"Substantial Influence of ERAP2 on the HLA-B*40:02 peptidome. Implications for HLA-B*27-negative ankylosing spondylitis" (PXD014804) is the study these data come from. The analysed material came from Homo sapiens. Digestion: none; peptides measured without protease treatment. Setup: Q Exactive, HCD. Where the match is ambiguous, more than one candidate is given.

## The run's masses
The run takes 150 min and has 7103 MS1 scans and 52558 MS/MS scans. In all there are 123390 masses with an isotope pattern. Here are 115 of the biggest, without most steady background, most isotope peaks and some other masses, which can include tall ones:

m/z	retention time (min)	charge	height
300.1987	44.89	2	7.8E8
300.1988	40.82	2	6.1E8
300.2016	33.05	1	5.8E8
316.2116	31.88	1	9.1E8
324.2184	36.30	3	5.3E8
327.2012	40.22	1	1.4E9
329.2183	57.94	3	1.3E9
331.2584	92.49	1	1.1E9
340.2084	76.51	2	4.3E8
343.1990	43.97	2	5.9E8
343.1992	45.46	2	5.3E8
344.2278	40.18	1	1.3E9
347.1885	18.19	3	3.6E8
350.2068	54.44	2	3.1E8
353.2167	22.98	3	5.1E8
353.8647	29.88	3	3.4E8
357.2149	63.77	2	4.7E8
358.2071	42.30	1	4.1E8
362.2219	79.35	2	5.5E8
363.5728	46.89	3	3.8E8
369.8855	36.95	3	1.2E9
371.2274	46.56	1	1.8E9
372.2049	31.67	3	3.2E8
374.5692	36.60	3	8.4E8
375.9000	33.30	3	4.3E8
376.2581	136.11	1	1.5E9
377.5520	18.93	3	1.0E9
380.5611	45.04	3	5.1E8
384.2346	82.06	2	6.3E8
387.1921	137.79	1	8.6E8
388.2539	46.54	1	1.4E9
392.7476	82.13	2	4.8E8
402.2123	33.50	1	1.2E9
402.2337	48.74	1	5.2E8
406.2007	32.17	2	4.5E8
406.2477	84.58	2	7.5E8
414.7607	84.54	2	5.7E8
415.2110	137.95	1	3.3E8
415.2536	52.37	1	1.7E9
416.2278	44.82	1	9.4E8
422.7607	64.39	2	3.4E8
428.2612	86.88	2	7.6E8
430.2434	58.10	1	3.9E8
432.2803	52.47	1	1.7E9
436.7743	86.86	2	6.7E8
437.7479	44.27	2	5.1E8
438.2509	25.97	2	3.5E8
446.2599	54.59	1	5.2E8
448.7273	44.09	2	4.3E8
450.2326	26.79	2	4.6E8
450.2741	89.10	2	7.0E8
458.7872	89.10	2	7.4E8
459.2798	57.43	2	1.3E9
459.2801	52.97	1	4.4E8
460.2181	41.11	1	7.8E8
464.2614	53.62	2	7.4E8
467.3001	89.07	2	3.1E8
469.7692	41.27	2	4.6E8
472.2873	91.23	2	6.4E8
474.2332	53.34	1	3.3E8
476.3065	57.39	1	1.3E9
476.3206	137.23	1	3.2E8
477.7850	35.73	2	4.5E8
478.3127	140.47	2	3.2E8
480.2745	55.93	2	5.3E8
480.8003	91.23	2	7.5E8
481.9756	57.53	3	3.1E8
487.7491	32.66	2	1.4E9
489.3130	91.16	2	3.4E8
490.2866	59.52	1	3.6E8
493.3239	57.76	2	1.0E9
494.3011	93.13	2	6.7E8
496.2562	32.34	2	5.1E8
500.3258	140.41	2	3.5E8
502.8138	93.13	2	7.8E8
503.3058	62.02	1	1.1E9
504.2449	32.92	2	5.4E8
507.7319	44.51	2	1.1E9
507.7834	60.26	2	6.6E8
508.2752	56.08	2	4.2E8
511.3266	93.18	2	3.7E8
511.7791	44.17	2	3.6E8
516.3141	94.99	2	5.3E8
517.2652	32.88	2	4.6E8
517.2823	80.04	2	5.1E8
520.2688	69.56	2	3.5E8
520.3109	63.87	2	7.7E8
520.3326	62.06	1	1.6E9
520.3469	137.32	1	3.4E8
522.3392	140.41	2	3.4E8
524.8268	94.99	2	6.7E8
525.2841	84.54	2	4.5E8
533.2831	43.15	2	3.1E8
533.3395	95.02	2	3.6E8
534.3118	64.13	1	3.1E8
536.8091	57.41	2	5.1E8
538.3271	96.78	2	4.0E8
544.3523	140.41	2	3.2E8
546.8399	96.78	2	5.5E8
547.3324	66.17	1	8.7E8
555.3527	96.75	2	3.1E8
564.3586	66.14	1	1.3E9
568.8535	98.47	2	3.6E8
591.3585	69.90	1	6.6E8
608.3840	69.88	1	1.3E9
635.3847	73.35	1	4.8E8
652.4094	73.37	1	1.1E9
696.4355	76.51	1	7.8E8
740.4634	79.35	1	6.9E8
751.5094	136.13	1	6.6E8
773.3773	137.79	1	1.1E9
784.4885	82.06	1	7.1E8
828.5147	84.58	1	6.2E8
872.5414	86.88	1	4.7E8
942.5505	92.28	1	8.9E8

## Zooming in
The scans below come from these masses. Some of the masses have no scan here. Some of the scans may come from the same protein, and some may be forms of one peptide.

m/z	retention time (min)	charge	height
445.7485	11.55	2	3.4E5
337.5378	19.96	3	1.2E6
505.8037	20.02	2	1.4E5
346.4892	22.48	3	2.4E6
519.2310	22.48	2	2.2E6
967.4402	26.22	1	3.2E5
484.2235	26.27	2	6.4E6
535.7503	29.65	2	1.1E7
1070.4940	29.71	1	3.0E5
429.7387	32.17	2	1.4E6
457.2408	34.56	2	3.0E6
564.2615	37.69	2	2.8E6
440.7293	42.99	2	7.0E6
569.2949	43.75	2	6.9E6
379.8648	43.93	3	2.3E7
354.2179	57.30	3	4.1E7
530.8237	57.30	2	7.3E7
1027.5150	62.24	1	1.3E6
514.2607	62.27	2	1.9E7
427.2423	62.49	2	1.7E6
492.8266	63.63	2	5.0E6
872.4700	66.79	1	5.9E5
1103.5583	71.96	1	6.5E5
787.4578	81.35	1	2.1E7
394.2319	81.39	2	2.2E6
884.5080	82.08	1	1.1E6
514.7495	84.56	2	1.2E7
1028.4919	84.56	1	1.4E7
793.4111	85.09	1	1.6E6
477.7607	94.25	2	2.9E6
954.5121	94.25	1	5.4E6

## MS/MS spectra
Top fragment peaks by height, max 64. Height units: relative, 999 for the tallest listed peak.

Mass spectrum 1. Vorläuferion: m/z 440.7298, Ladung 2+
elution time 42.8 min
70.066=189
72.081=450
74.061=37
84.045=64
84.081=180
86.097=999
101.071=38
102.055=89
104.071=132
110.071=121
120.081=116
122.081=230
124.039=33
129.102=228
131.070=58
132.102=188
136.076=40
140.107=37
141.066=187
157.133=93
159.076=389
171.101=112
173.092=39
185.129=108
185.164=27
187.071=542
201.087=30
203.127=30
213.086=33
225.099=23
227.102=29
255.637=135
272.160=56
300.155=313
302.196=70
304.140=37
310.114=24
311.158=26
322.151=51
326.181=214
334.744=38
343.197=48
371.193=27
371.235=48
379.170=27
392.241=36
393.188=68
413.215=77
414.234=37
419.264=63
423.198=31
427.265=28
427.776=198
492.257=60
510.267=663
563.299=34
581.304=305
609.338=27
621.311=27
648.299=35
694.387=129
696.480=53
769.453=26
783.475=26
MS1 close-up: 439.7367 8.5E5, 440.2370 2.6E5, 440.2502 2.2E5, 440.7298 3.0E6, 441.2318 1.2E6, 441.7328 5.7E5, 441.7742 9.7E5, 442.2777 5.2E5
Ions assigned: 70.066 [Imm-P], 84.045 [Imm-E-H2O], 86.097 [Imm-L/I], 102.055 [Imm-E], 110.071 [Imm-H], 132.102 [y1], 157.133 [int LA-CO], 159.076 [a2], 185.129 [int LA], 187.071 [b2], 225.099 [int SH], 255.637 [y5²⁺], 272.160 [a3], 300.155 [b3], 304.140 [int PSH-H2O], 322.151 [int PSH], 326.181 [y3], 343.197 [a4], 371.193 [b4], 379.170 [int PSHG], 393.188 [int APSH], 413.215 [y4], 492.257 [y5-H2O], 510.267 [y5], 563.299 [y6-H2O], 581.304 [y6], 694.387 [y7]
Interpretation: GELAPSHGL, 0.99

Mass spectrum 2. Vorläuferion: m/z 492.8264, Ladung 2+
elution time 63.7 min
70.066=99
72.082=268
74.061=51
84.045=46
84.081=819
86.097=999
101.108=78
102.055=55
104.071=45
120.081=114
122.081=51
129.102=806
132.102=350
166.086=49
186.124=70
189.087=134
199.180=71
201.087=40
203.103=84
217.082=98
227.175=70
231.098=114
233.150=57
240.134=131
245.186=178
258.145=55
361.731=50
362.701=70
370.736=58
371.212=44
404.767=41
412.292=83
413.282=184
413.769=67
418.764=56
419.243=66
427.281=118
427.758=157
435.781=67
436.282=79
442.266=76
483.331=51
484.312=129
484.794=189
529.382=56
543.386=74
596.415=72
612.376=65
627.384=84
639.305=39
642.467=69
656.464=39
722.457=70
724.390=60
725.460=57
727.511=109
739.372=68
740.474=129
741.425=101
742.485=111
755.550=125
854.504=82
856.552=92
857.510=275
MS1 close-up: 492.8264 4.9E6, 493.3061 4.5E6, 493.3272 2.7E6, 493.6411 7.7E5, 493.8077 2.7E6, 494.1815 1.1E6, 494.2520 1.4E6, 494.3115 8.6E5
Ions assigned: 84.045 [Imm-E-H2O], 84.081 [Imm-K-NH3], 86.097 [Imm-L/I], 101.108 [a1], 102.055 [Imm-E], 132.102 [y1], 227.175 [y2-H2O], 240.134 [b2-H2O], 245.186 [y2], 258.145 [b2], 361.731 [b7-H2O²⁺], 370.736 [b7²⁺], 412.292 [int IGKL], 418.764 [b8-NH3²⁺], 427.281 [b8²⁺], 442.266 [b4], 484.312 [precursor-NH3²⁺], 543.386 [y5], 627.384 [b6], 656.464 [y6], 722.457 [b7-H2O], 727.511 [y7], 740.474 [b7], 856.552 [y8]
Interpretation: KEAIGKLLL, 0.99

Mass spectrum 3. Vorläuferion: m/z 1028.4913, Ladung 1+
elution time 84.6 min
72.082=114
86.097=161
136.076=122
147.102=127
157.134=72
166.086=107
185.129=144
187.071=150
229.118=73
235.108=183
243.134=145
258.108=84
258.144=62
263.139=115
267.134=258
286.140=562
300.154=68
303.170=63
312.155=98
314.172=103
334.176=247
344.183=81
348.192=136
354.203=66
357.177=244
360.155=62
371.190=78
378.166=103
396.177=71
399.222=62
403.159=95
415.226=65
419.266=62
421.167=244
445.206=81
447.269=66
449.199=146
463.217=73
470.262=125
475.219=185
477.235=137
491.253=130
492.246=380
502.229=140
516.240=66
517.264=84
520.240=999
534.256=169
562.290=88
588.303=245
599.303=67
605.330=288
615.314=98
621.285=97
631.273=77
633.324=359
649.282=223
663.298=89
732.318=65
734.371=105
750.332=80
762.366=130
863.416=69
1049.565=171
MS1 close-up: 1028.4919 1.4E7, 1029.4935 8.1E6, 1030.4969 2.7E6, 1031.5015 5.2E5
Ions assigned: 72.082 [Imm-V], 86.097 [Imm-L/I], 136.076 [Imm-Y], 166.086 [y1], 187.071 [b2], 258.144 [a3], 267.134 [y2], 286.140 [b3], 314.172 [int AIE], 334.176 [int VYA], 344.183 [int IET], 348.192 [int YAI], 378.166 [y3-H2O], 396.177 [y3], 449.199 [b4], 463.217 [int EVYA], 477.235 [int YAIE], 491.253 [y4-H2O], 492.246 [a5], 502.229 [b5-H2O], 520.240 [b5], 562.290 [y5-H2O], 605.330 [a6], 615.314 [b6-H2O], 633.324 [b6], 734.371 [a7], 762.366 [b7], 863.416 [b8]
Interpretation: GEVYAIETF, 0.99

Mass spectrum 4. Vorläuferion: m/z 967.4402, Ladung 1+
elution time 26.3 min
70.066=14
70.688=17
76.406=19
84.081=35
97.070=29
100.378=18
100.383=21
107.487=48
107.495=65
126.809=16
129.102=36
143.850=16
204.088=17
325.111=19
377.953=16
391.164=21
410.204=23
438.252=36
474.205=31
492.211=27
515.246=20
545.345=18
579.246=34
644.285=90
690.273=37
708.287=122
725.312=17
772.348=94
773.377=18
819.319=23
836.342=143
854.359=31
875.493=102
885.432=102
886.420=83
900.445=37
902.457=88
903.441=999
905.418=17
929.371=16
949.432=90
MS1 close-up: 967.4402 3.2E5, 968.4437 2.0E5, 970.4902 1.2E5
Ions assigned: 84.081 [Imm-K-NH3], 391.164 [b3], 474.205 [b4-H2O], 492.211 [b4], 515.246 [b5-CH4SO], 579.246 [b5], 644.285 [b6-CH4SO], 690.273 [b6-H2O], 708.287 [b6], 772.348 [b7-CH4SO], 819.319 [b7-NH3], 836.342 [b7], 903.441 [precursor-CH4SO], 949.432 [precursor-H2O]
Interpretation: KDM(ox)TSEQL, 0.99

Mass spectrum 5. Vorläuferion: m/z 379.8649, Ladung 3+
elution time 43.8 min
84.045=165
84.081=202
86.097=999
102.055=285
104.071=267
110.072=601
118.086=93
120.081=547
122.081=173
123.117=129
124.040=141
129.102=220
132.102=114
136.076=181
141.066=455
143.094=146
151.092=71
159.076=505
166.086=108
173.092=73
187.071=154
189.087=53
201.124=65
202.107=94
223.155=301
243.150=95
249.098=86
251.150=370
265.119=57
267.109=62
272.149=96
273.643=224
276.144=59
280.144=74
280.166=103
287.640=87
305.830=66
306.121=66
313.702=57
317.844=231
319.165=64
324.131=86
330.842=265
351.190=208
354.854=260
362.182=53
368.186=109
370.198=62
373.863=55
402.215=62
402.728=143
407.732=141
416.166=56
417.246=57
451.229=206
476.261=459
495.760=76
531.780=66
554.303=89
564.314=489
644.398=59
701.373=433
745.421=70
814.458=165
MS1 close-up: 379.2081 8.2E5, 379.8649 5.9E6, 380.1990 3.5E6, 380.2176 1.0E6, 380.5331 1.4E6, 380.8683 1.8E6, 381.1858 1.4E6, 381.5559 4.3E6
Ions assigned: 84.045 [Imm-E-H2O], 86.097 [Imm-L/I], 102.055 [Imm-E], 110.072 [Imm-H], 120.081 [Imm-F], 159.076 [a2], 166.086 [y1], 187.071 [b2], 223.155 [int HL-CO], 249.098 [int EH-H2O], 251.150 [int HL], 267.109 [int EH], 287.640 [b5²⁺], 306.121 [b3-H2O], 317.844 [y7³⁺], 324.131 [b3], 351.190 [y5²⁺], 373.863 [precursor-H2O³⁺], 407.732 [y6²⁺], 451.229 [y3], 476.261 [y7²⁺], 531.780 [y8-H2O²⁺], 564.314 [y4], 701.373 [y5], 814.458 [y6]
Interpretation: GEHLHIREF, 0.99

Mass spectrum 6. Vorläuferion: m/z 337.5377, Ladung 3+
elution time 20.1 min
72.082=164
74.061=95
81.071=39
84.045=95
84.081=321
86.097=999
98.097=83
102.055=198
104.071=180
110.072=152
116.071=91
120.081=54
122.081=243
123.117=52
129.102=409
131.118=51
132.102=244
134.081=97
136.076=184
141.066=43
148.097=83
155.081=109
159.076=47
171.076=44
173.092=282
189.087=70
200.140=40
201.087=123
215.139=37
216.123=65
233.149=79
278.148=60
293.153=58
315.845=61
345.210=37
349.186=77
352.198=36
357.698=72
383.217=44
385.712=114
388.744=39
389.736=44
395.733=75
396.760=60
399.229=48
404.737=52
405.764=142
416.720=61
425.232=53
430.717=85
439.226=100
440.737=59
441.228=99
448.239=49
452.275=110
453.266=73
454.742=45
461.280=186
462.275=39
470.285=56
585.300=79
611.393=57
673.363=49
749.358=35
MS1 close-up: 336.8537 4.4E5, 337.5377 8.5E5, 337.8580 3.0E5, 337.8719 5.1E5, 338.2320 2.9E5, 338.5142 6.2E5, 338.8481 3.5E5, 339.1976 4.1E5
Ions assigned: 74.061 [Imm-T], 84.045 [Imm-E-H2O], 84.081 [Imm-K-NH3], 86.097 [Imm-L/I], 102.055 [Imm-E], 110.072 [Imm-H], 132.102 [y1], 173.092 [a2], 201.087 [b2], 215.139 [y2-H2O], 233.149 [y2], 352.198 [y3-H2O], 389.736 [b7²⁺], 396.760 [y7-H2O²⁺], 405.764 [y7²⁺], 461.280 [y8-H2O²⁺], 470.285 [y8²⁺], 611.393 [y5]
Interpretation: AEAKKIHTL, 0.99

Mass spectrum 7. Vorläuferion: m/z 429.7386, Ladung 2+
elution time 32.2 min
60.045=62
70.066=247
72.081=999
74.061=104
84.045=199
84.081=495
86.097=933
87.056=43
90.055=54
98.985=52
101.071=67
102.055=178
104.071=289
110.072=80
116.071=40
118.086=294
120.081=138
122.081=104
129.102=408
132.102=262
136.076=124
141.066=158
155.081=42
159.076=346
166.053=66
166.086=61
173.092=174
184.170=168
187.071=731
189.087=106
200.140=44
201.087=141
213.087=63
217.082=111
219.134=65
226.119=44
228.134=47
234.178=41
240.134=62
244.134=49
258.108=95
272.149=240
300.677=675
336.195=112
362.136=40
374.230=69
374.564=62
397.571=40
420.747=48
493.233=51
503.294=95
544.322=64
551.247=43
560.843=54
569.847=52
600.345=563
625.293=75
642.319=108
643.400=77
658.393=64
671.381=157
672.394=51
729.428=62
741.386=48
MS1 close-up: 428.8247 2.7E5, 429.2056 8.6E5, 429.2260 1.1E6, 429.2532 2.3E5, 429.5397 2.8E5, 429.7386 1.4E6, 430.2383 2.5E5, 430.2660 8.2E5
Ions assigned: 72.081 [Imm-V], 84.045 [Imm-E-H2O], 84.081 [Imm-K-NH3], 87.056 [Imm-N], 102.055 [Imm-E], 118.086 [y1], 240.134 [b2-H2O], 625.293 [b6-NH3], 642.319 [b6], 741.386 [b7]
Interpretation: KENVGNVV, 0.65; else EQKQQVV, 0.15
More than one peptide fits the precursor and some of the fragments.

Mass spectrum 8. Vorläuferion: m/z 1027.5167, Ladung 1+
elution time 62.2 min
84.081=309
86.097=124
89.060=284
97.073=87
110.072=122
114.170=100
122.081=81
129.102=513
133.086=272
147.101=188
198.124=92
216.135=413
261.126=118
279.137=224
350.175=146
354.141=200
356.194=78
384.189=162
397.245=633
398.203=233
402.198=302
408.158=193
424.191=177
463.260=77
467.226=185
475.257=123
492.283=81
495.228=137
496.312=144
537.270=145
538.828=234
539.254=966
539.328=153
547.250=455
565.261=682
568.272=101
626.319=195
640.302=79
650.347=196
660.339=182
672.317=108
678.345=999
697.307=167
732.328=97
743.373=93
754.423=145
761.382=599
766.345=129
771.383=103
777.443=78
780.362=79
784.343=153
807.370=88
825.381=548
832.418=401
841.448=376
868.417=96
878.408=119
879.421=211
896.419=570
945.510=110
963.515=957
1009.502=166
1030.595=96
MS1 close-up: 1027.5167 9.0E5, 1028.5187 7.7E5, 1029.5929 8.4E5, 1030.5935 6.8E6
Ions assigned: 84.081 [Imm-K-NH3], 86.097 [Imm-L/I], 350.175 [y3], 384.189 [b4-H2O], 402.198 [b4], 424.191 [int YLM(ox)], 463.260 [y4], 492.283 [int SKYL], 495.228 [int YLM(ox)A], 537.270 [a5], 547.250 [b5-H2O], 565.261 [b5], 626.319 [y5], 650.347 [a6], 660.339 [b6-H2O], 678.345 [b6], 754.423 [y6], 761.382 [b7-CH4SO], 807.370 [b7-H2O], 825.381 [b7], 832.418 [b8-CH4SO], 841.448 [y7], 868.417 [a8], 878.408 [b8-H2O], 896.419 [b8], 963.515 [precursor-CH4SO], 1009.502 [precursor-H2O]
Interpretation: GESKYLM(ox)AL, 0.99

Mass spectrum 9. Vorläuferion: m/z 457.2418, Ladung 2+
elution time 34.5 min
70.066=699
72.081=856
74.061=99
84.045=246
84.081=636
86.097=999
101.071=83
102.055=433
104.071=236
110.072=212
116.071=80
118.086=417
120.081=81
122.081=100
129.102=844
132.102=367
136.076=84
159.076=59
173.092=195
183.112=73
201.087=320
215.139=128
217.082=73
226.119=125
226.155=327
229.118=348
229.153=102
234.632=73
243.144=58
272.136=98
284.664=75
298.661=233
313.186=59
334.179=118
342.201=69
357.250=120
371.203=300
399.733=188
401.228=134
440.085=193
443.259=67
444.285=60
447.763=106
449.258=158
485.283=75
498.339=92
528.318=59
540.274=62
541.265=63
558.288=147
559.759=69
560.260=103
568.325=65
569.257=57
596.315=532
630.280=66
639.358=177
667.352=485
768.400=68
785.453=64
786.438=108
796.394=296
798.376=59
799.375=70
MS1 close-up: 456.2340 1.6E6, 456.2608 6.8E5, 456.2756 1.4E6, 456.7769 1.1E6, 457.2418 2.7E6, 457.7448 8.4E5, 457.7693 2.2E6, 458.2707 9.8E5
Ions assigned: 70.066 [Imm-P], 72.081 [Imm-V], 84.045 [Imm-E-H2O], 101.071 [Imm-Q], 102.055 [Imm-E], 118.086 [y1], 226.119 [b4-NH3²⁺], 229.118 [y2-H2O], 234.632 [b4²⁺], 272.136 [b2], 298.661 [b5²⁺], 334.179 [b6²⁺], 371.203 [b3], 596.315 [b5], 639.358 [a6], 667.352 [b6], 768.400 [a7], 796.394 [b7]
Interpretation: RDVPQAEV, 0.99

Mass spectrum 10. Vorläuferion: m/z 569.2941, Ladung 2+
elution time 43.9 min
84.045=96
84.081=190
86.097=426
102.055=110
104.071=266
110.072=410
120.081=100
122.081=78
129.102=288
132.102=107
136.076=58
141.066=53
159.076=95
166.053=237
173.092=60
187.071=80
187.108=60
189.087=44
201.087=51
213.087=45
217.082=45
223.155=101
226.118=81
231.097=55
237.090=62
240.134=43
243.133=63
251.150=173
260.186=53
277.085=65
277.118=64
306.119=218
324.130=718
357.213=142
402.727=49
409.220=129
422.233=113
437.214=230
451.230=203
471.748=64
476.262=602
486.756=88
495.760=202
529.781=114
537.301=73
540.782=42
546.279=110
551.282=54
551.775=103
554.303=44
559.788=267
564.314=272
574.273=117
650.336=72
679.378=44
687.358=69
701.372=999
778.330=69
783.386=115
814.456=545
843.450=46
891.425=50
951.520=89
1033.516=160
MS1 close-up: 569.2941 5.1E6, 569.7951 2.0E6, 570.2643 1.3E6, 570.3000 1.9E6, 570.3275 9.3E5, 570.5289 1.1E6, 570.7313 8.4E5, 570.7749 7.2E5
Same neutral mass as scan 5, at another charge and at about the same time. Recurring here: that scan's b2, b3, y3, y4, y5, y6 and y7²⁺.
Ions assigned: 84.045 [Imm-E-H2O], 86.097 [Imm-L/I], 102.055 [Imm-E], 110.072 [Imm-H], 120.081 [Imm-F], 159.076 [a2], 187.071 [b2], 223.155 [int HL-CO], 251.150 [int HL], 277.118 [y2-H2O], 306.119 [b3-H2O], 324.130 [b3], 409.220 [a4], 422.233 [b7²⁺], 437.214 [b4], 451.230 [y3], 476.262 [y7²⁺], 486.756 [b8²⁺], 540.782 [y8²⁺], 546.279 [a5], 564.314 [y4], 574.273 [b5], 687.358 [b6], 701.372 [y5], 814.456 [y6], 843.450 [b7], 951.520 [y7]
Interpretation: GEHLHIREF, 0.99

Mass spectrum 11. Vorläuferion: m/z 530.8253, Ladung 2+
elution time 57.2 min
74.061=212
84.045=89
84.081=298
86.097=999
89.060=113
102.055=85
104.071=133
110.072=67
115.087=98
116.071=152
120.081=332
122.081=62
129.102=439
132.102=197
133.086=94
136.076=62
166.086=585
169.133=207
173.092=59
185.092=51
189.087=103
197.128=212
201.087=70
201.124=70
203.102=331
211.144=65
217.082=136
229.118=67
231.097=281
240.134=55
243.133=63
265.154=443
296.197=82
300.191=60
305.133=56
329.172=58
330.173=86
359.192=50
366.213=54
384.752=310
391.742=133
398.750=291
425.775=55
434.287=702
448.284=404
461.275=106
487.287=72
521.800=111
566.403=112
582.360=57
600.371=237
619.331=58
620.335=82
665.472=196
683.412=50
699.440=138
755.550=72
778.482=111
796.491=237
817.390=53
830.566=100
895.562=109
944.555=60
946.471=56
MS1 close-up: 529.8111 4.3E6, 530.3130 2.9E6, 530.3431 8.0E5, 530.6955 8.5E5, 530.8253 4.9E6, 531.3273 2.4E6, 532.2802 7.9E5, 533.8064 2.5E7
Ions assigned: 74.061 [a1], 84.045 [Imm-E-H2O], 84.081 [Imm-K-NH3], 86.097 [Imm-L/I], 102.055 [Imm-E], 120.081 [Imm-F], 166.086 [y1], 169.133 [int PV-CO], 197.128 [int PV], 203.102 [a2], 211.144 [int IP], 231.097 [b2], 265.154 [y2], 296.197 [int PVV], 359.192 [b3], 398.750 [b7²⁺], 448.284 [b8²⁺], 461.275 [y4], 487.287 [b4], 582.360 [b5-H2O], 600.371 [b5], 778.482 [b7-H2O], 796.491 [b7], 895.562 [b8]
Interpretation: TEKKIPVVF, 0.99

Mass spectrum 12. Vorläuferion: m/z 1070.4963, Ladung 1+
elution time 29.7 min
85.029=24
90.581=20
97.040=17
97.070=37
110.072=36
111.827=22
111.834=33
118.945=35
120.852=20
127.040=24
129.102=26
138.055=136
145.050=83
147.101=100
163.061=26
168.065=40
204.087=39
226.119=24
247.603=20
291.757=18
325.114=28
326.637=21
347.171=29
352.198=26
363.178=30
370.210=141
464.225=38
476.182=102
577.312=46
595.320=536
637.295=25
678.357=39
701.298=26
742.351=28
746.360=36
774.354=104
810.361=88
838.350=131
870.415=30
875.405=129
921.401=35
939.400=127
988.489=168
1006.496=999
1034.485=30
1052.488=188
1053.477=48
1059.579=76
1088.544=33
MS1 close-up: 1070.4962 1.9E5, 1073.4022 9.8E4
Ions assigned: 110.072 [Imm-H], 352.198 [y3-H2O], 363.178 [int PQH], 370.210 [y3], 464.225 [int PQHT], 476.182 [b4], 577.312 [y5-H2O], 595.320 [y5], 637.295 [b6-CH4SO], 678.357 [y6-CH4SO], 701.298 [b6], 742.351 [y6], 774.354 [b7-CH4SO], 810.361 [a7], 838.350 [b7], 870.415 [y7], 875.405 [b8-CH4SO], 939.400 [b8], 1006.496 [precursor-CH4SO], 1052.488 [precursor-H2O], 1053.477 [precursor-NH3]
Interpretation: AEQM(ox)PQHTL, 0.99

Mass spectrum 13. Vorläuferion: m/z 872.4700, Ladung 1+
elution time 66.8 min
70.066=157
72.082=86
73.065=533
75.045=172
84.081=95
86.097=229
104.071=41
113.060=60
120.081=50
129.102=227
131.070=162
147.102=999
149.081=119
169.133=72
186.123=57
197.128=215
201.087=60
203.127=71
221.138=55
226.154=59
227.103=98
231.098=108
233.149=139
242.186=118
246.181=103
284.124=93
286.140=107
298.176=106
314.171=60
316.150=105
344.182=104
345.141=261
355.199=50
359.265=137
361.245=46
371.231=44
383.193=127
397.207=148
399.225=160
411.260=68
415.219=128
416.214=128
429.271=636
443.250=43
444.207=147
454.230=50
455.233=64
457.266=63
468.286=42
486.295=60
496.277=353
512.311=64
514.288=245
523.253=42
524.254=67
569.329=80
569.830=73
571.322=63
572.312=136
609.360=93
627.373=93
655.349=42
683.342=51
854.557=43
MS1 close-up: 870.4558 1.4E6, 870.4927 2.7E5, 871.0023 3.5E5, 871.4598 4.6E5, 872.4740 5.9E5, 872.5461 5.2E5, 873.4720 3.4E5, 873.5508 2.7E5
Ions assigned: 70.066 [Imm-P], 72.082 [Imm-V], 86.097 [Imm-L/I], 231.098 [b2], 233.149 [y2], 298.176 [int PVT], 345.141 [b3], 411.260 [y4-H2O], 416.214 [a4], 429.271 [y4], 444.207 [b4], 523.253 [b5-H2O]
Interpretation: TENVPVTL, 0.98
Likely interfering peptide: AELTVIKV (1+), giving 201.087 [b2], 246.181 [y2], 314.171 [b3], 359.265 [y3], 415.219 [b4], 514.288 [b5], 627.373 [b6]

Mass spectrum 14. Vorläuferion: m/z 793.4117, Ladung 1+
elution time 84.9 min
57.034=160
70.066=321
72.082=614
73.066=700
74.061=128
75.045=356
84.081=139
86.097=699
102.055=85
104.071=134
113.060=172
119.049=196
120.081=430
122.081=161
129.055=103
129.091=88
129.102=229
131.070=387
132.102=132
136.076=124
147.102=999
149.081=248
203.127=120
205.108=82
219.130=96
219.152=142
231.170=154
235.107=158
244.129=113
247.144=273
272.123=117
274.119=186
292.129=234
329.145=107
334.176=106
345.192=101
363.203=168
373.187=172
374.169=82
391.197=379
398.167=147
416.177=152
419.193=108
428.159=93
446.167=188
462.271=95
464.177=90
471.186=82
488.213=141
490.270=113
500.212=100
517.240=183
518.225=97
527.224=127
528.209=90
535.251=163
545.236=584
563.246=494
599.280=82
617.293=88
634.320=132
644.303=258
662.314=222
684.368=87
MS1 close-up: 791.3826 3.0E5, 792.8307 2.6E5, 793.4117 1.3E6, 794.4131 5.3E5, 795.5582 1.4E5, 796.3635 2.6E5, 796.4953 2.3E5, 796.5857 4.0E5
Ions assigned: 72.082 [Imm-V], 86.097 [Imm-L/I], 120.081 [Imm-F], 132.102 [y1], 231.170 [y2], 244.129 [a3], 272.123 [b3], 274.119 [int GSF-H2O], 292.129 [int GSF], 329.145 [b4], 334.176 [int SFV], 391.197 [int VGSF], 398.167 [b5-H2O], 416.177 [b5], 535.251 [a6], 545.236 [b6-H2O], 563.246 [b6], 634.320 [a7], 644.303 [b7-H2O], 662.314 [b7]
Interpretation: GDVGSFVL, 0.95

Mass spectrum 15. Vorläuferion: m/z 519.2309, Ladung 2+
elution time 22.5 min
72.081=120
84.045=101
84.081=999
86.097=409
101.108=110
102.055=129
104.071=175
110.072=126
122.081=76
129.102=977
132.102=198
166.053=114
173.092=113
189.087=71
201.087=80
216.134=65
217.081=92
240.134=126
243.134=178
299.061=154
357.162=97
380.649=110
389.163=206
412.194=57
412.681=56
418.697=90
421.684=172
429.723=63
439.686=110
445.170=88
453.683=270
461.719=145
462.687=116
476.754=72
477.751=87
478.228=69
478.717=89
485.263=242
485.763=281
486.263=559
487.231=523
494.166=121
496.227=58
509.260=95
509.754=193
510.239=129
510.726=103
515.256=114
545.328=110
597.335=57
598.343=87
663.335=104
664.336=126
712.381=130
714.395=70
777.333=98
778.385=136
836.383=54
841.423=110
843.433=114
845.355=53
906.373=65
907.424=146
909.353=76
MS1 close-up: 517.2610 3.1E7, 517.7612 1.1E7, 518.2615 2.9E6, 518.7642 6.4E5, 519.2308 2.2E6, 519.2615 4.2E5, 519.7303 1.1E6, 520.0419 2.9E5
Ions assigned: 84.045 [Imm-E-H2O], 84.081 [Imm-K-NH3], 86.097 [Imm-L/I], 101.108 [a1], 102.055 [Imm-E], 132.102 [y1], 216.134 [a2], 243.134 [y2-H2O], 380.649 [b6-NH3²⁺], 389.163 [b6²⁺], 445.170 [b7-NH3²⁺], 453.683 [b7²⁺], 487.231 [precursor-CH4SO²⁺], 510.726 [precursor-NH3²⁺], 515.256 [b4], 777.333 [b6], 906.373 [b7], 909.353 [y7]
Interpretation: KDRDM(ox)DEL, 0.95

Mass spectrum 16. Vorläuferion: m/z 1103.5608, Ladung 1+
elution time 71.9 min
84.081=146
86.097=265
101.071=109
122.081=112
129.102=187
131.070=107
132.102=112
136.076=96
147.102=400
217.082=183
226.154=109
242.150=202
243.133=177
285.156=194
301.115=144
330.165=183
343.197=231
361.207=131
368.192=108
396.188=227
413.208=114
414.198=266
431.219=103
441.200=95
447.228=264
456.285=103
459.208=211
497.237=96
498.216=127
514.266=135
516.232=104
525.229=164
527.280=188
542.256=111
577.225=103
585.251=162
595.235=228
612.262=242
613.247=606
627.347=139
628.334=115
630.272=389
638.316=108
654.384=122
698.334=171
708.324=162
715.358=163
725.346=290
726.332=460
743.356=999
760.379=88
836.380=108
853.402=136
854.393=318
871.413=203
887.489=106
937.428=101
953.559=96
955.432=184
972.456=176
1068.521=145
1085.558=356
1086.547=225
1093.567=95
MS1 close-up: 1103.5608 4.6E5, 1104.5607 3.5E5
Ions assigned: 86.097 [Imm-L/I], 101.071 [Imm-Q], 132.102 [y1], 217.082 [b2], 242.150 [int LQ], 243.133 [int EL], 285.156 [int GNL], 301.115 [int EGN], 330.165 [b3], 343.197 [y3-H2O], 361.207 [y3], 414.198 [int LEGN], 459.208 [b4], 498.216 [b5-H2O], 516.232 [b5], 612.262 [b6-H2O], 613.247 [b6-NH3], 627.347 [y6-H2O], 628.334 [y6-NH3], 630.272 [b6], 715.358 [a7], 725.346 [b7-H2O], 726.332 [b7-NH3], 743.356 [b7], 853.402 [b8-H2O], 854.393 [b8-NH3], 871.413 [b8], 887.489 [y8], 955.432 [b9-NH3], 972.456 [b9], 1085.558 [precursor-H2O]
Interpretation: SELEGNLQTL, 0.99

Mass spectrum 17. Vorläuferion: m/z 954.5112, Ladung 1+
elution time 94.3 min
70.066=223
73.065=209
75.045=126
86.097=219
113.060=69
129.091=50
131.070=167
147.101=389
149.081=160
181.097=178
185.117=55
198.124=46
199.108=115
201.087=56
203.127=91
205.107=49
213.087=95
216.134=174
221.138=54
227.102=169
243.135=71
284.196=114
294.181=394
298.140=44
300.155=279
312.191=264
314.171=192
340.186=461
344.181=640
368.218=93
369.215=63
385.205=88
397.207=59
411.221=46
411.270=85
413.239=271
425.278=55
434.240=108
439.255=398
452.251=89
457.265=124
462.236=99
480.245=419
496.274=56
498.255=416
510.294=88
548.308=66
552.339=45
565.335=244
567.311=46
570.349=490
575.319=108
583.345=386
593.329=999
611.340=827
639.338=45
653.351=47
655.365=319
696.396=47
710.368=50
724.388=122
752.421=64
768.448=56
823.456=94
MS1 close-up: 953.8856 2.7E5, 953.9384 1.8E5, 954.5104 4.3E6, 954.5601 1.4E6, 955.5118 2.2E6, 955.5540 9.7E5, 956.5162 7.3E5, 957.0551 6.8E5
Ions assigned: 70.066 [Imm-P], 86.097 [Imm-L/I], 181.097 [int PT-H2O], 199.108 [int PT], 213.087 [int PD], 243.135 [int EL], 294.181 [int LPT-H2O], 300.155 [b3], 312.191 [int LPT], 340.186 [int ELP], 344.181 [y3], 369.215 [a4], 397.207 [b4], 425.278 [int LPTI], 439.255 [y4-H2O], 457.265 [y4], 480.245 [b5-H2O], 498.255 [b5], 583.345 [a6], 593.329 [b6-H2O], 611.340 [b6], 655.365 [y6], 768.448 [y7]
Interpretation: GELPTIPDL, 0.99

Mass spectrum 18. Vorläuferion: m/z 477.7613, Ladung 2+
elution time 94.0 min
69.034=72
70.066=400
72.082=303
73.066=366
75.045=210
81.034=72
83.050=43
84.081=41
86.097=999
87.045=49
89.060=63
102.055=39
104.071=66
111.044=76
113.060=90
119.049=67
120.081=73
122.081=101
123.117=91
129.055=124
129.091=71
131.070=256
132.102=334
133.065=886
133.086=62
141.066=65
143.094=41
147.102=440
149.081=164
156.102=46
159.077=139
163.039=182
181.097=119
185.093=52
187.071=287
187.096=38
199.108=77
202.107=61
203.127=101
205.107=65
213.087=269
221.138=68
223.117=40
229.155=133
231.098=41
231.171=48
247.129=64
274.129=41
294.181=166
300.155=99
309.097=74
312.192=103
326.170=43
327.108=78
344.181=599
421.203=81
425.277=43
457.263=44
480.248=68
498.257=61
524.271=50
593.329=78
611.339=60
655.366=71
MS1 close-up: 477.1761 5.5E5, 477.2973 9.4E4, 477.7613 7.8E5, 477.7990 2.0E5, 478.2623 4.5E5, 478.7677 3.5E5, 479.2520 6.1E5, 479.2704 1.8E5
The same neutral mass as scan 17, in a different charge state and at about the same time. Shared peaks include scan 17's b3, b5, b6, y3, y4 and y6.
Ions assigned: 70.066 [Imm-P], 86.097 [Imm-L/I], 102.055 [Imm-E], 132.102 [y1], 159.077 [a2], 187.071 [b2], 247.129 [y2], 294.181 [int LPT-H2O], 300.155 [b3], 312.192 [int LPT], 326.170 [y3-H2O], 344.181 [y3], 425.277 [int LPTI], 457.263 [y4], 480.248 [b5-H2O], 498.257 [b5], 524.271 [int PTIPD], 593.329 [b6-H2O], 611.339 [b6], 655.366 [y6]
Interpretation: GELPTIPDL, 0.99

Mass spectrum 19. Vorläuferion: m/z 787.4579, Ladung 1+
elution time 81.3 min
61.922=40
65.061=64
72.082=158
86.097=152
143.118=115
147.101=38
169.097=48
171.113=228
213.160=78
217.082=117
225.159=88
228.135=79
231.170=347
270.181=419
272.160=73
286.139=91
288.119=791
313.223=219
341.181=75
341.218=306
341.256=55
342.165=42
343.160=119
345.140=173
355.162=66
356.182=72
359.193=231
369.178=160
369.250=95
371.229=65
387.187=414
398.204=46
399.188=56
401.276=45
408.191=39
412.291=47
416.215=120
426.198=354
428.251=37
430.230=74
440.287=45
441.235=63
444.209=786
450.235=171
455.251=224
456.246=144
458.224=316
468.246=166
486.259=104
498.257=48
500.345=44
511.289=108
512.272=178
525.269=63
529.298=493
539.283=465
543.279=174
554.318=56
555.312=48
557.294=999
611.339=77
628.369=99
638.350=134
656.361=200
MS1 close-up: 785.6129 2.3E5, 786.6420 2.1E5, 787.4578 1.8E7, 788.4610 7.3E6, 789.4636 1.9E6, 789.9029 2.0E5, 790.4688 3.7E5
Ions assigned: 72.082 [Imm-V], 86.097 [Imm-L/I], 143.118 [int AV-CO], 171.113 [int AV], 213.160 [y2-H2O], 217.082 [b2], 228.135 [int AVG], 231.170 [y2], 270.181 [int VGI], 286.139 [int DAV], 288.119 [b3], 341.218 [int AVGI], 343.160 [int DAVG], 359.193 [a4], 369.178 [b4-H2O], 369.250 [int VGIV], 387.187 [b4], 401.276 [y4], 416.215 [a5], 426.198 [b5-H2O], 444.209 [b5], 500.345 [y5], 529.298 [a6], 539.283 [b6-H2O], 557.294 [b6], 628.369 [a7], 638.350 [b7-H2O], 656.361 [b7]
Interpretation: TDAVGIVL, 0.99

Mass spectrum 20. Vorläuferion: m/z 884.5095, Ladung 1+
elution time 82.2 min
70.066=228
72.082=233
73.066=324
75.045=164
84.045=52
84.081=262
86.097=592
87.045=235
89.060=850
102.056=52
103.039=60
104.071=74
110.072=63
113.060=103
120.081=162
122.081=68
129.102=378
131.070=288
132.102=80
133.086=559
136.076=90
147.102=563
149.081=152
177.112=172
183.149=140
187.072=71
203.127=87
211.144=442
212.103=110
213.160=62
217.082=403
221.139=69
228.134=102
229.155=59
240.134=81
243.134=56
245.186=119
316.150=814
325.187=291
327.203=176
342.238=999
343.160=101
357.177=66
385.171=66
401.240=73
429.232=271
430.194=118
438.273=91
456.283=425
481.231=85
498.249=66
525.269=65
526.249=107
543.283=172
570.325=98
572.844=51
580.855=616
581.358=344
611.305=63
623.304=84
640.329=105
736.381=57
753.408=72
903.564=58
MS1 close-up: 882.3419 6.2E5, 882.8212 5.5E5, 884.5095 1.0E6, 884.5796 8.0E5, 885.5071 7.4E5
Ions assigned: 70.066 [Imm-P], 72.082 [Imm-V], 84.045 [Imm-E-H2O], 86.097 [Imm-L/I], 102.056 [Imm-E], 132.102 [y1], 217.082 [b2], 245.186 [y2], 316.150 [b3], 325.187 [int INP], 327.203 [int VIN], 342.238 [y3], 401.240 [a4], 429.232 [b4], 438.273 [y4-H2O], 456.283 [y4], 525.269 [b5-H2O], 526.249 [b5-NH3], 543.283 [b5], 623.304 [b6-NH3], 640.329 [b6], 736.381 [b7-NH3], 753.408 [b7]
Interpretation: SEVINPLI, 0.98

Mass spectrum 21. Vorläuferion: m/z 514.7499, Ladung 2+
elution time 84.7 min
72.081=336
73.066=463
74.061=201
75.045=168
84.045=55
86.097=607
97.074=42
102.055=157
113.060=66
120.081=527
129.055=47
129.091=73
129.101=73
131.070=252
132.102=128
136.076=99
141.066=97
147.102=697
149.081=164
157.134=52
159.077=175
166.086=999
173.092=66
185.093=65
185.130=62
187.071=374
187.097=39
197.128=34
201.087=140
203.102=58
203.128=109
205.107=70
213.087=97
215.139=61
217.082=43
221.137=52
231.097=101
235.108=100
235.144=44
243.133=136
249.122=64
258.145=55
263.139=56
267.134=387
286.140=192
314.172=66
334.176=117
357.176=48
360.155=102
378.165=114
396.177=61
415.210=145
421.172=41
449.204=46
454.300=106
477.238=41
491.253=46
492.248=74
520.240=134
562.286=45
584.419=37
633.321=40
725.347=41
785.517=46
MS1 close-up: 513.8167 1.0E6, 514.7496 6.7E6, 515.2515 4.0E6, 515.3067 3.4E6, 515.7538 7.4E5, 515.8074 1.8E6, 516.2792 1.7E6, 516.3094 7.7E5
The same neutral mass as scan 3, at another charge and at about the same time. The peaks in common include scan 3's b2, b3, b4, b5, b6, y1, y2 and y3.
Ions assigned: 72.081 [Imm-V], 74.061 [Imm-T], 84.045 [Imm-E-H2O], 86.097 [Imm-L/I], 102.055 [Imm-E], 120.081 [Imm-F], 136.076 [Imm-Y], 157.134 [int AI-CO], 159.077 [a2], 166.086 [y1], 185.130 [int AI], 187.071 [b2], 203.102 [int ET-CO], 213.087 [int ET-H2O], 215.139 [int IE-CO], 231.097 [int ET], 235.108 [int YA], 235.144 [int VY-CO], 243.133 [int IE], 249.122 [y2-H2O], 258.145 [a3], 263.139 [int VY], 267.134 [y2], 286.140 [b3], 314.172 [int AIE], 334.176 [int VYA], 378.165 [y3-H2O], 396.177 [y3], 449.204 [b4], 477.238 [int YAIE], 491.253 [y4-H2O], 492.248 [a5], 520.240 [b5], 562.286 [y5-H2O], 633.321 [b6], 725.347 [y6-H2O]
Interpretation: GEVYAIETF, 0.99

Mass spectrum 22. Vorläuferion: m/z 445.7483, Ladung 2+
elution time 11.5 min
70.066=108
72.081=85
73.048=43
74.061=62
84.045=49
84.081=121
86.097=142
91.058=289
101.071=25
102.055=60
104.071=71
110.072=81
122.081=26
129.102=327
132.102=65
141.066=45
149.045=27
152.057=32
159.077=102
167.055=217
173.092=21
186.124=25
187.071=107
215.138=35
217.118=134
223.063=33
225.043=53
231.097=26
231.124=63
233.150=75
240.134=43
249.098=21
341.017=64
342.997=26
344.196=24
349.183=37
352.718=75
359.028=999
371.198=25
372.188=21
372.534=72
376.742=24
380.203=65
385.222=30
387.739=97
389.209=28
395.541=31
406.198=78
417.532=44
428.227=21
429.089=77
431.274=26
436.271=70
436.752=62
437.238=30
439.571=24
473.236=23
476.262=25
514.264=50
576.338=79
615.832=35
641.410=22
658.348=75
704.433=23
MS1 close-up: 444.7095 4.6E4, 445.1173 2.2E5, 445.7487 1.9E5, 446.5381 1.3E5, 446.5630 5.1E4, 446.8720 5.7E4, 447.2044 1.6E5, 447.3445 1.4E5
Ions assigned: 74.061 [Imm-T], 84.045 [Imm-E-H2O], 84.081 [Imm-K-NH3], 86.097 [Imm-L/I], 102.055 [Imm-E], 132.102 [y1], 159.077 [a2], 187.071 [b2], 215.138 [y2-H2O], 233.150 [y2], 344.196 [a4], 352.718 [y7²⁺], 371.198 [b8-H2O²⁺], 372.188 [b4], 380.203 [b8²⁺], 437.238 [precursor-NH3²⁺], 473.236 [b5], 576.338 [y6], 658.348 [b7], 704.433 [y7]
Interpretation: GEKGTGKTL, 0.90

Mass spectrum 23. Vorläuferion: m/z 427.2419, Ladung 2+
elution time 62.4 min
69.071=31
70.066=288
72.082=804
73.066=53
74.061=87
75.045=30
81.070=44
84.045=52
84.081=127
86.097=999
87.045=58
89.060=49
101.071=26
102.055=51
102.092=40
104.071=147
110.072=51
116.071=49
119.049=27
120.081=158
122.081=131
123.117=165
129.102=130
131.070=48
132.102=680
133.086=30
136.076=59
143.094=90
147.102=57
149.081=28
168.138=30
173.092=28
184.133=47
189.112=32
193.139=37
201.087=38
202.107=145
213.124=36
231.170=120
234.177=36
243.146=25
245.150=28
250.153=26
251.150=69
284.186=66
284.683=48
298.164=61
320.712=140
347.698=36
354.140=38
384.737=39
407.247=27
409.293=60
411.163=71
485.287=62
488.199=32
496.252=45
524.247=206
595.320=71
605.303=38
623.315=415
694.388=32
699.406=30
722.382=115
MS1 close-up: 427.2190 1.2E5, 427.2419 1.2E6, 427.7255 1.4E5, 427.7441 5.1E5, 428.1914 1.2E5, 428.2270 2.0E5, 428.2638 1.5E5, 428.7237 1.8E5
Ions assigned: 72.082 [Imm-V], 84.045 [Imm-E-H2O], 86.097 [Imm-L/I], 102.055 [Imm-E], 110.072 [Imm-H], 132.102 [y1], 231.170 [y2], 354.140 [b3], 411.163 [b4], 496.252 [a5], 524.247 [b5], 595.320 [a6], 605.303 [b6-H2O], 623.315 [b6], 694.388 [a7], 722.382 [b7]
Interpretation: SEHGLVVI, 0.98

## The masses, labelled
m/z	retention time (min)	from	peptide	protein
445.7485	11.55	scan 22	GEKGTGKTL	DAP3
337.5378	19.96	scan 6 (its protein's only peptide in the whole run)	AEAKKIHTL	ZHX3 (rests on one peptide)
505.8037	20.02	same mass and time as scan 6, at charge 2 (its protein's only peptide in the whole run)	AEAKKIHTL	ZHX3 (rests on one peptide)
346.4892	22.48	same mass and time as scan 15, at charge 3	KDRDM(ox)DEL	ATP1A1
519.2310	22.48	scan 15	KDRDM(ox)DEL	ATP1A1
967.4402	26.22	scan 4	KDM(ox)TSEQL	ATP1A1 (or a close relative)
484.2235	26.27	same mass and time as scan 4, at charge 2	KDM(ox)TSEQL	ATP1A1 (or a close relative)
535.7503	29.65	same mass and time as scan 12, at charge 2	AEQM(ox)PQHTL	CHD9
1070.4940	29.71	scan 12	AEQM(ox)PQHTL	CHD9
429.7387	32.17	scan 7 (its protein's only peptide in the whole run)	KENVGNVV (uncertain)	ZKSCAN2, if the peptide is right (rests on one peptide)
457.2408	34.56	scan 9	RDVPQAEV	EID2
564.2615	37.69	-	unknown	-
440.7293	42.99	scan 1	GELAPSHGL	ABCC4
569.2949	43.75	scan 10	GEHLHIREF	MAP3K14
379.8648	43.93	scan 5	GEHLHIREF	MAP3K14
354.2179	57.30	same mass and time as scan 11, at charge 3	TEKKIPVVF	ESD
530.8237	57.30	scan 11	TEKKIPVVF	ESD
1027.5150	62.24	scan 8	GESKYLM(ox)AL	METAP2
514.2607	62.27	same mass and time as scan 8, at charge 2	GESKYLM(ox)AL	METAP2
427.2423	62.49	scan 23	SEHGLVVI	ESD
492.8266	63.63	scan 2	KEAIGKLLL	CPED1
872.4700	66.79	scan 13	TENVPVTL	ABCC4
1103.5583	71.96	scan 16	SELEGNLQTL	PPP1R9B
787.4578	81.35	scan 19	TDAVGIVL	DAP3
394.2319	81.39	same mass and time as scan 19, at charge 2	TDAVGIVL	DAP3
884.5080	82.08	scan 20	SEVINPLI	EID2
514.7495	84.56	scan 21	GEVYAIETF	METAP2
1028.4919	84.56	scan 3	GEVYAIETF	METAP2
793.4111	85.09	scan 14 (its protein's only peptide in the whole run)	GDVGSFVL	ILVBL (rests on one peptide)
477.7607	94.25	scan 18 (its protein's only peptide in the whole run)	GELPTIPDL	IQGAP3 (rests on one peptide)
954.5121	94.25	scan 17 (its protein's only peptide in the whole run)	GELPTIPDL	IQGAP3 (rests on one peptide)

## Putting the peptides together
- Scans 1 and 13: 2 peptides of ATP-binding cassette sub-family C member 4 (ABCC4, O15439). These scans cover residues 460-468 and 679-686 of its 1325 residues.
- Scans 3, 8 and 21: 2 peptides of Methionine aminopeptidase 2 (METAP2, P50579). These scans cover residues 358-366 and 424-432 of its 478 residues.
- Scans 4 and 15: 2 peptides of Sodium/potassium-transporting ATPase subunit alpha-1 (ATP1A1, P05023). These scans cover residues 28-35 and 671-678 of its 1023 residues. 1 of the peptides could also come from a close relative.
- Scans 9 and 20: 2 peptides of EP300-interacting inhibitor of differentiation 2 (EID2, Q8N6I1). These scans cover residues 20-27 and 217-224 of its 236 residues.
- Scans 11 and 23: 2 peptides of S-formylglutathione hydrolase (ESD, P10768). These scans cover residues 72-79 and 244-252 of its 282 residues.
- Scans 19 and 22: 2 peptides of Small ribosomal subunit protein mS29 (DAP3, P51398). These scans cover residues 128-136 and 237-244 of its 398 residues.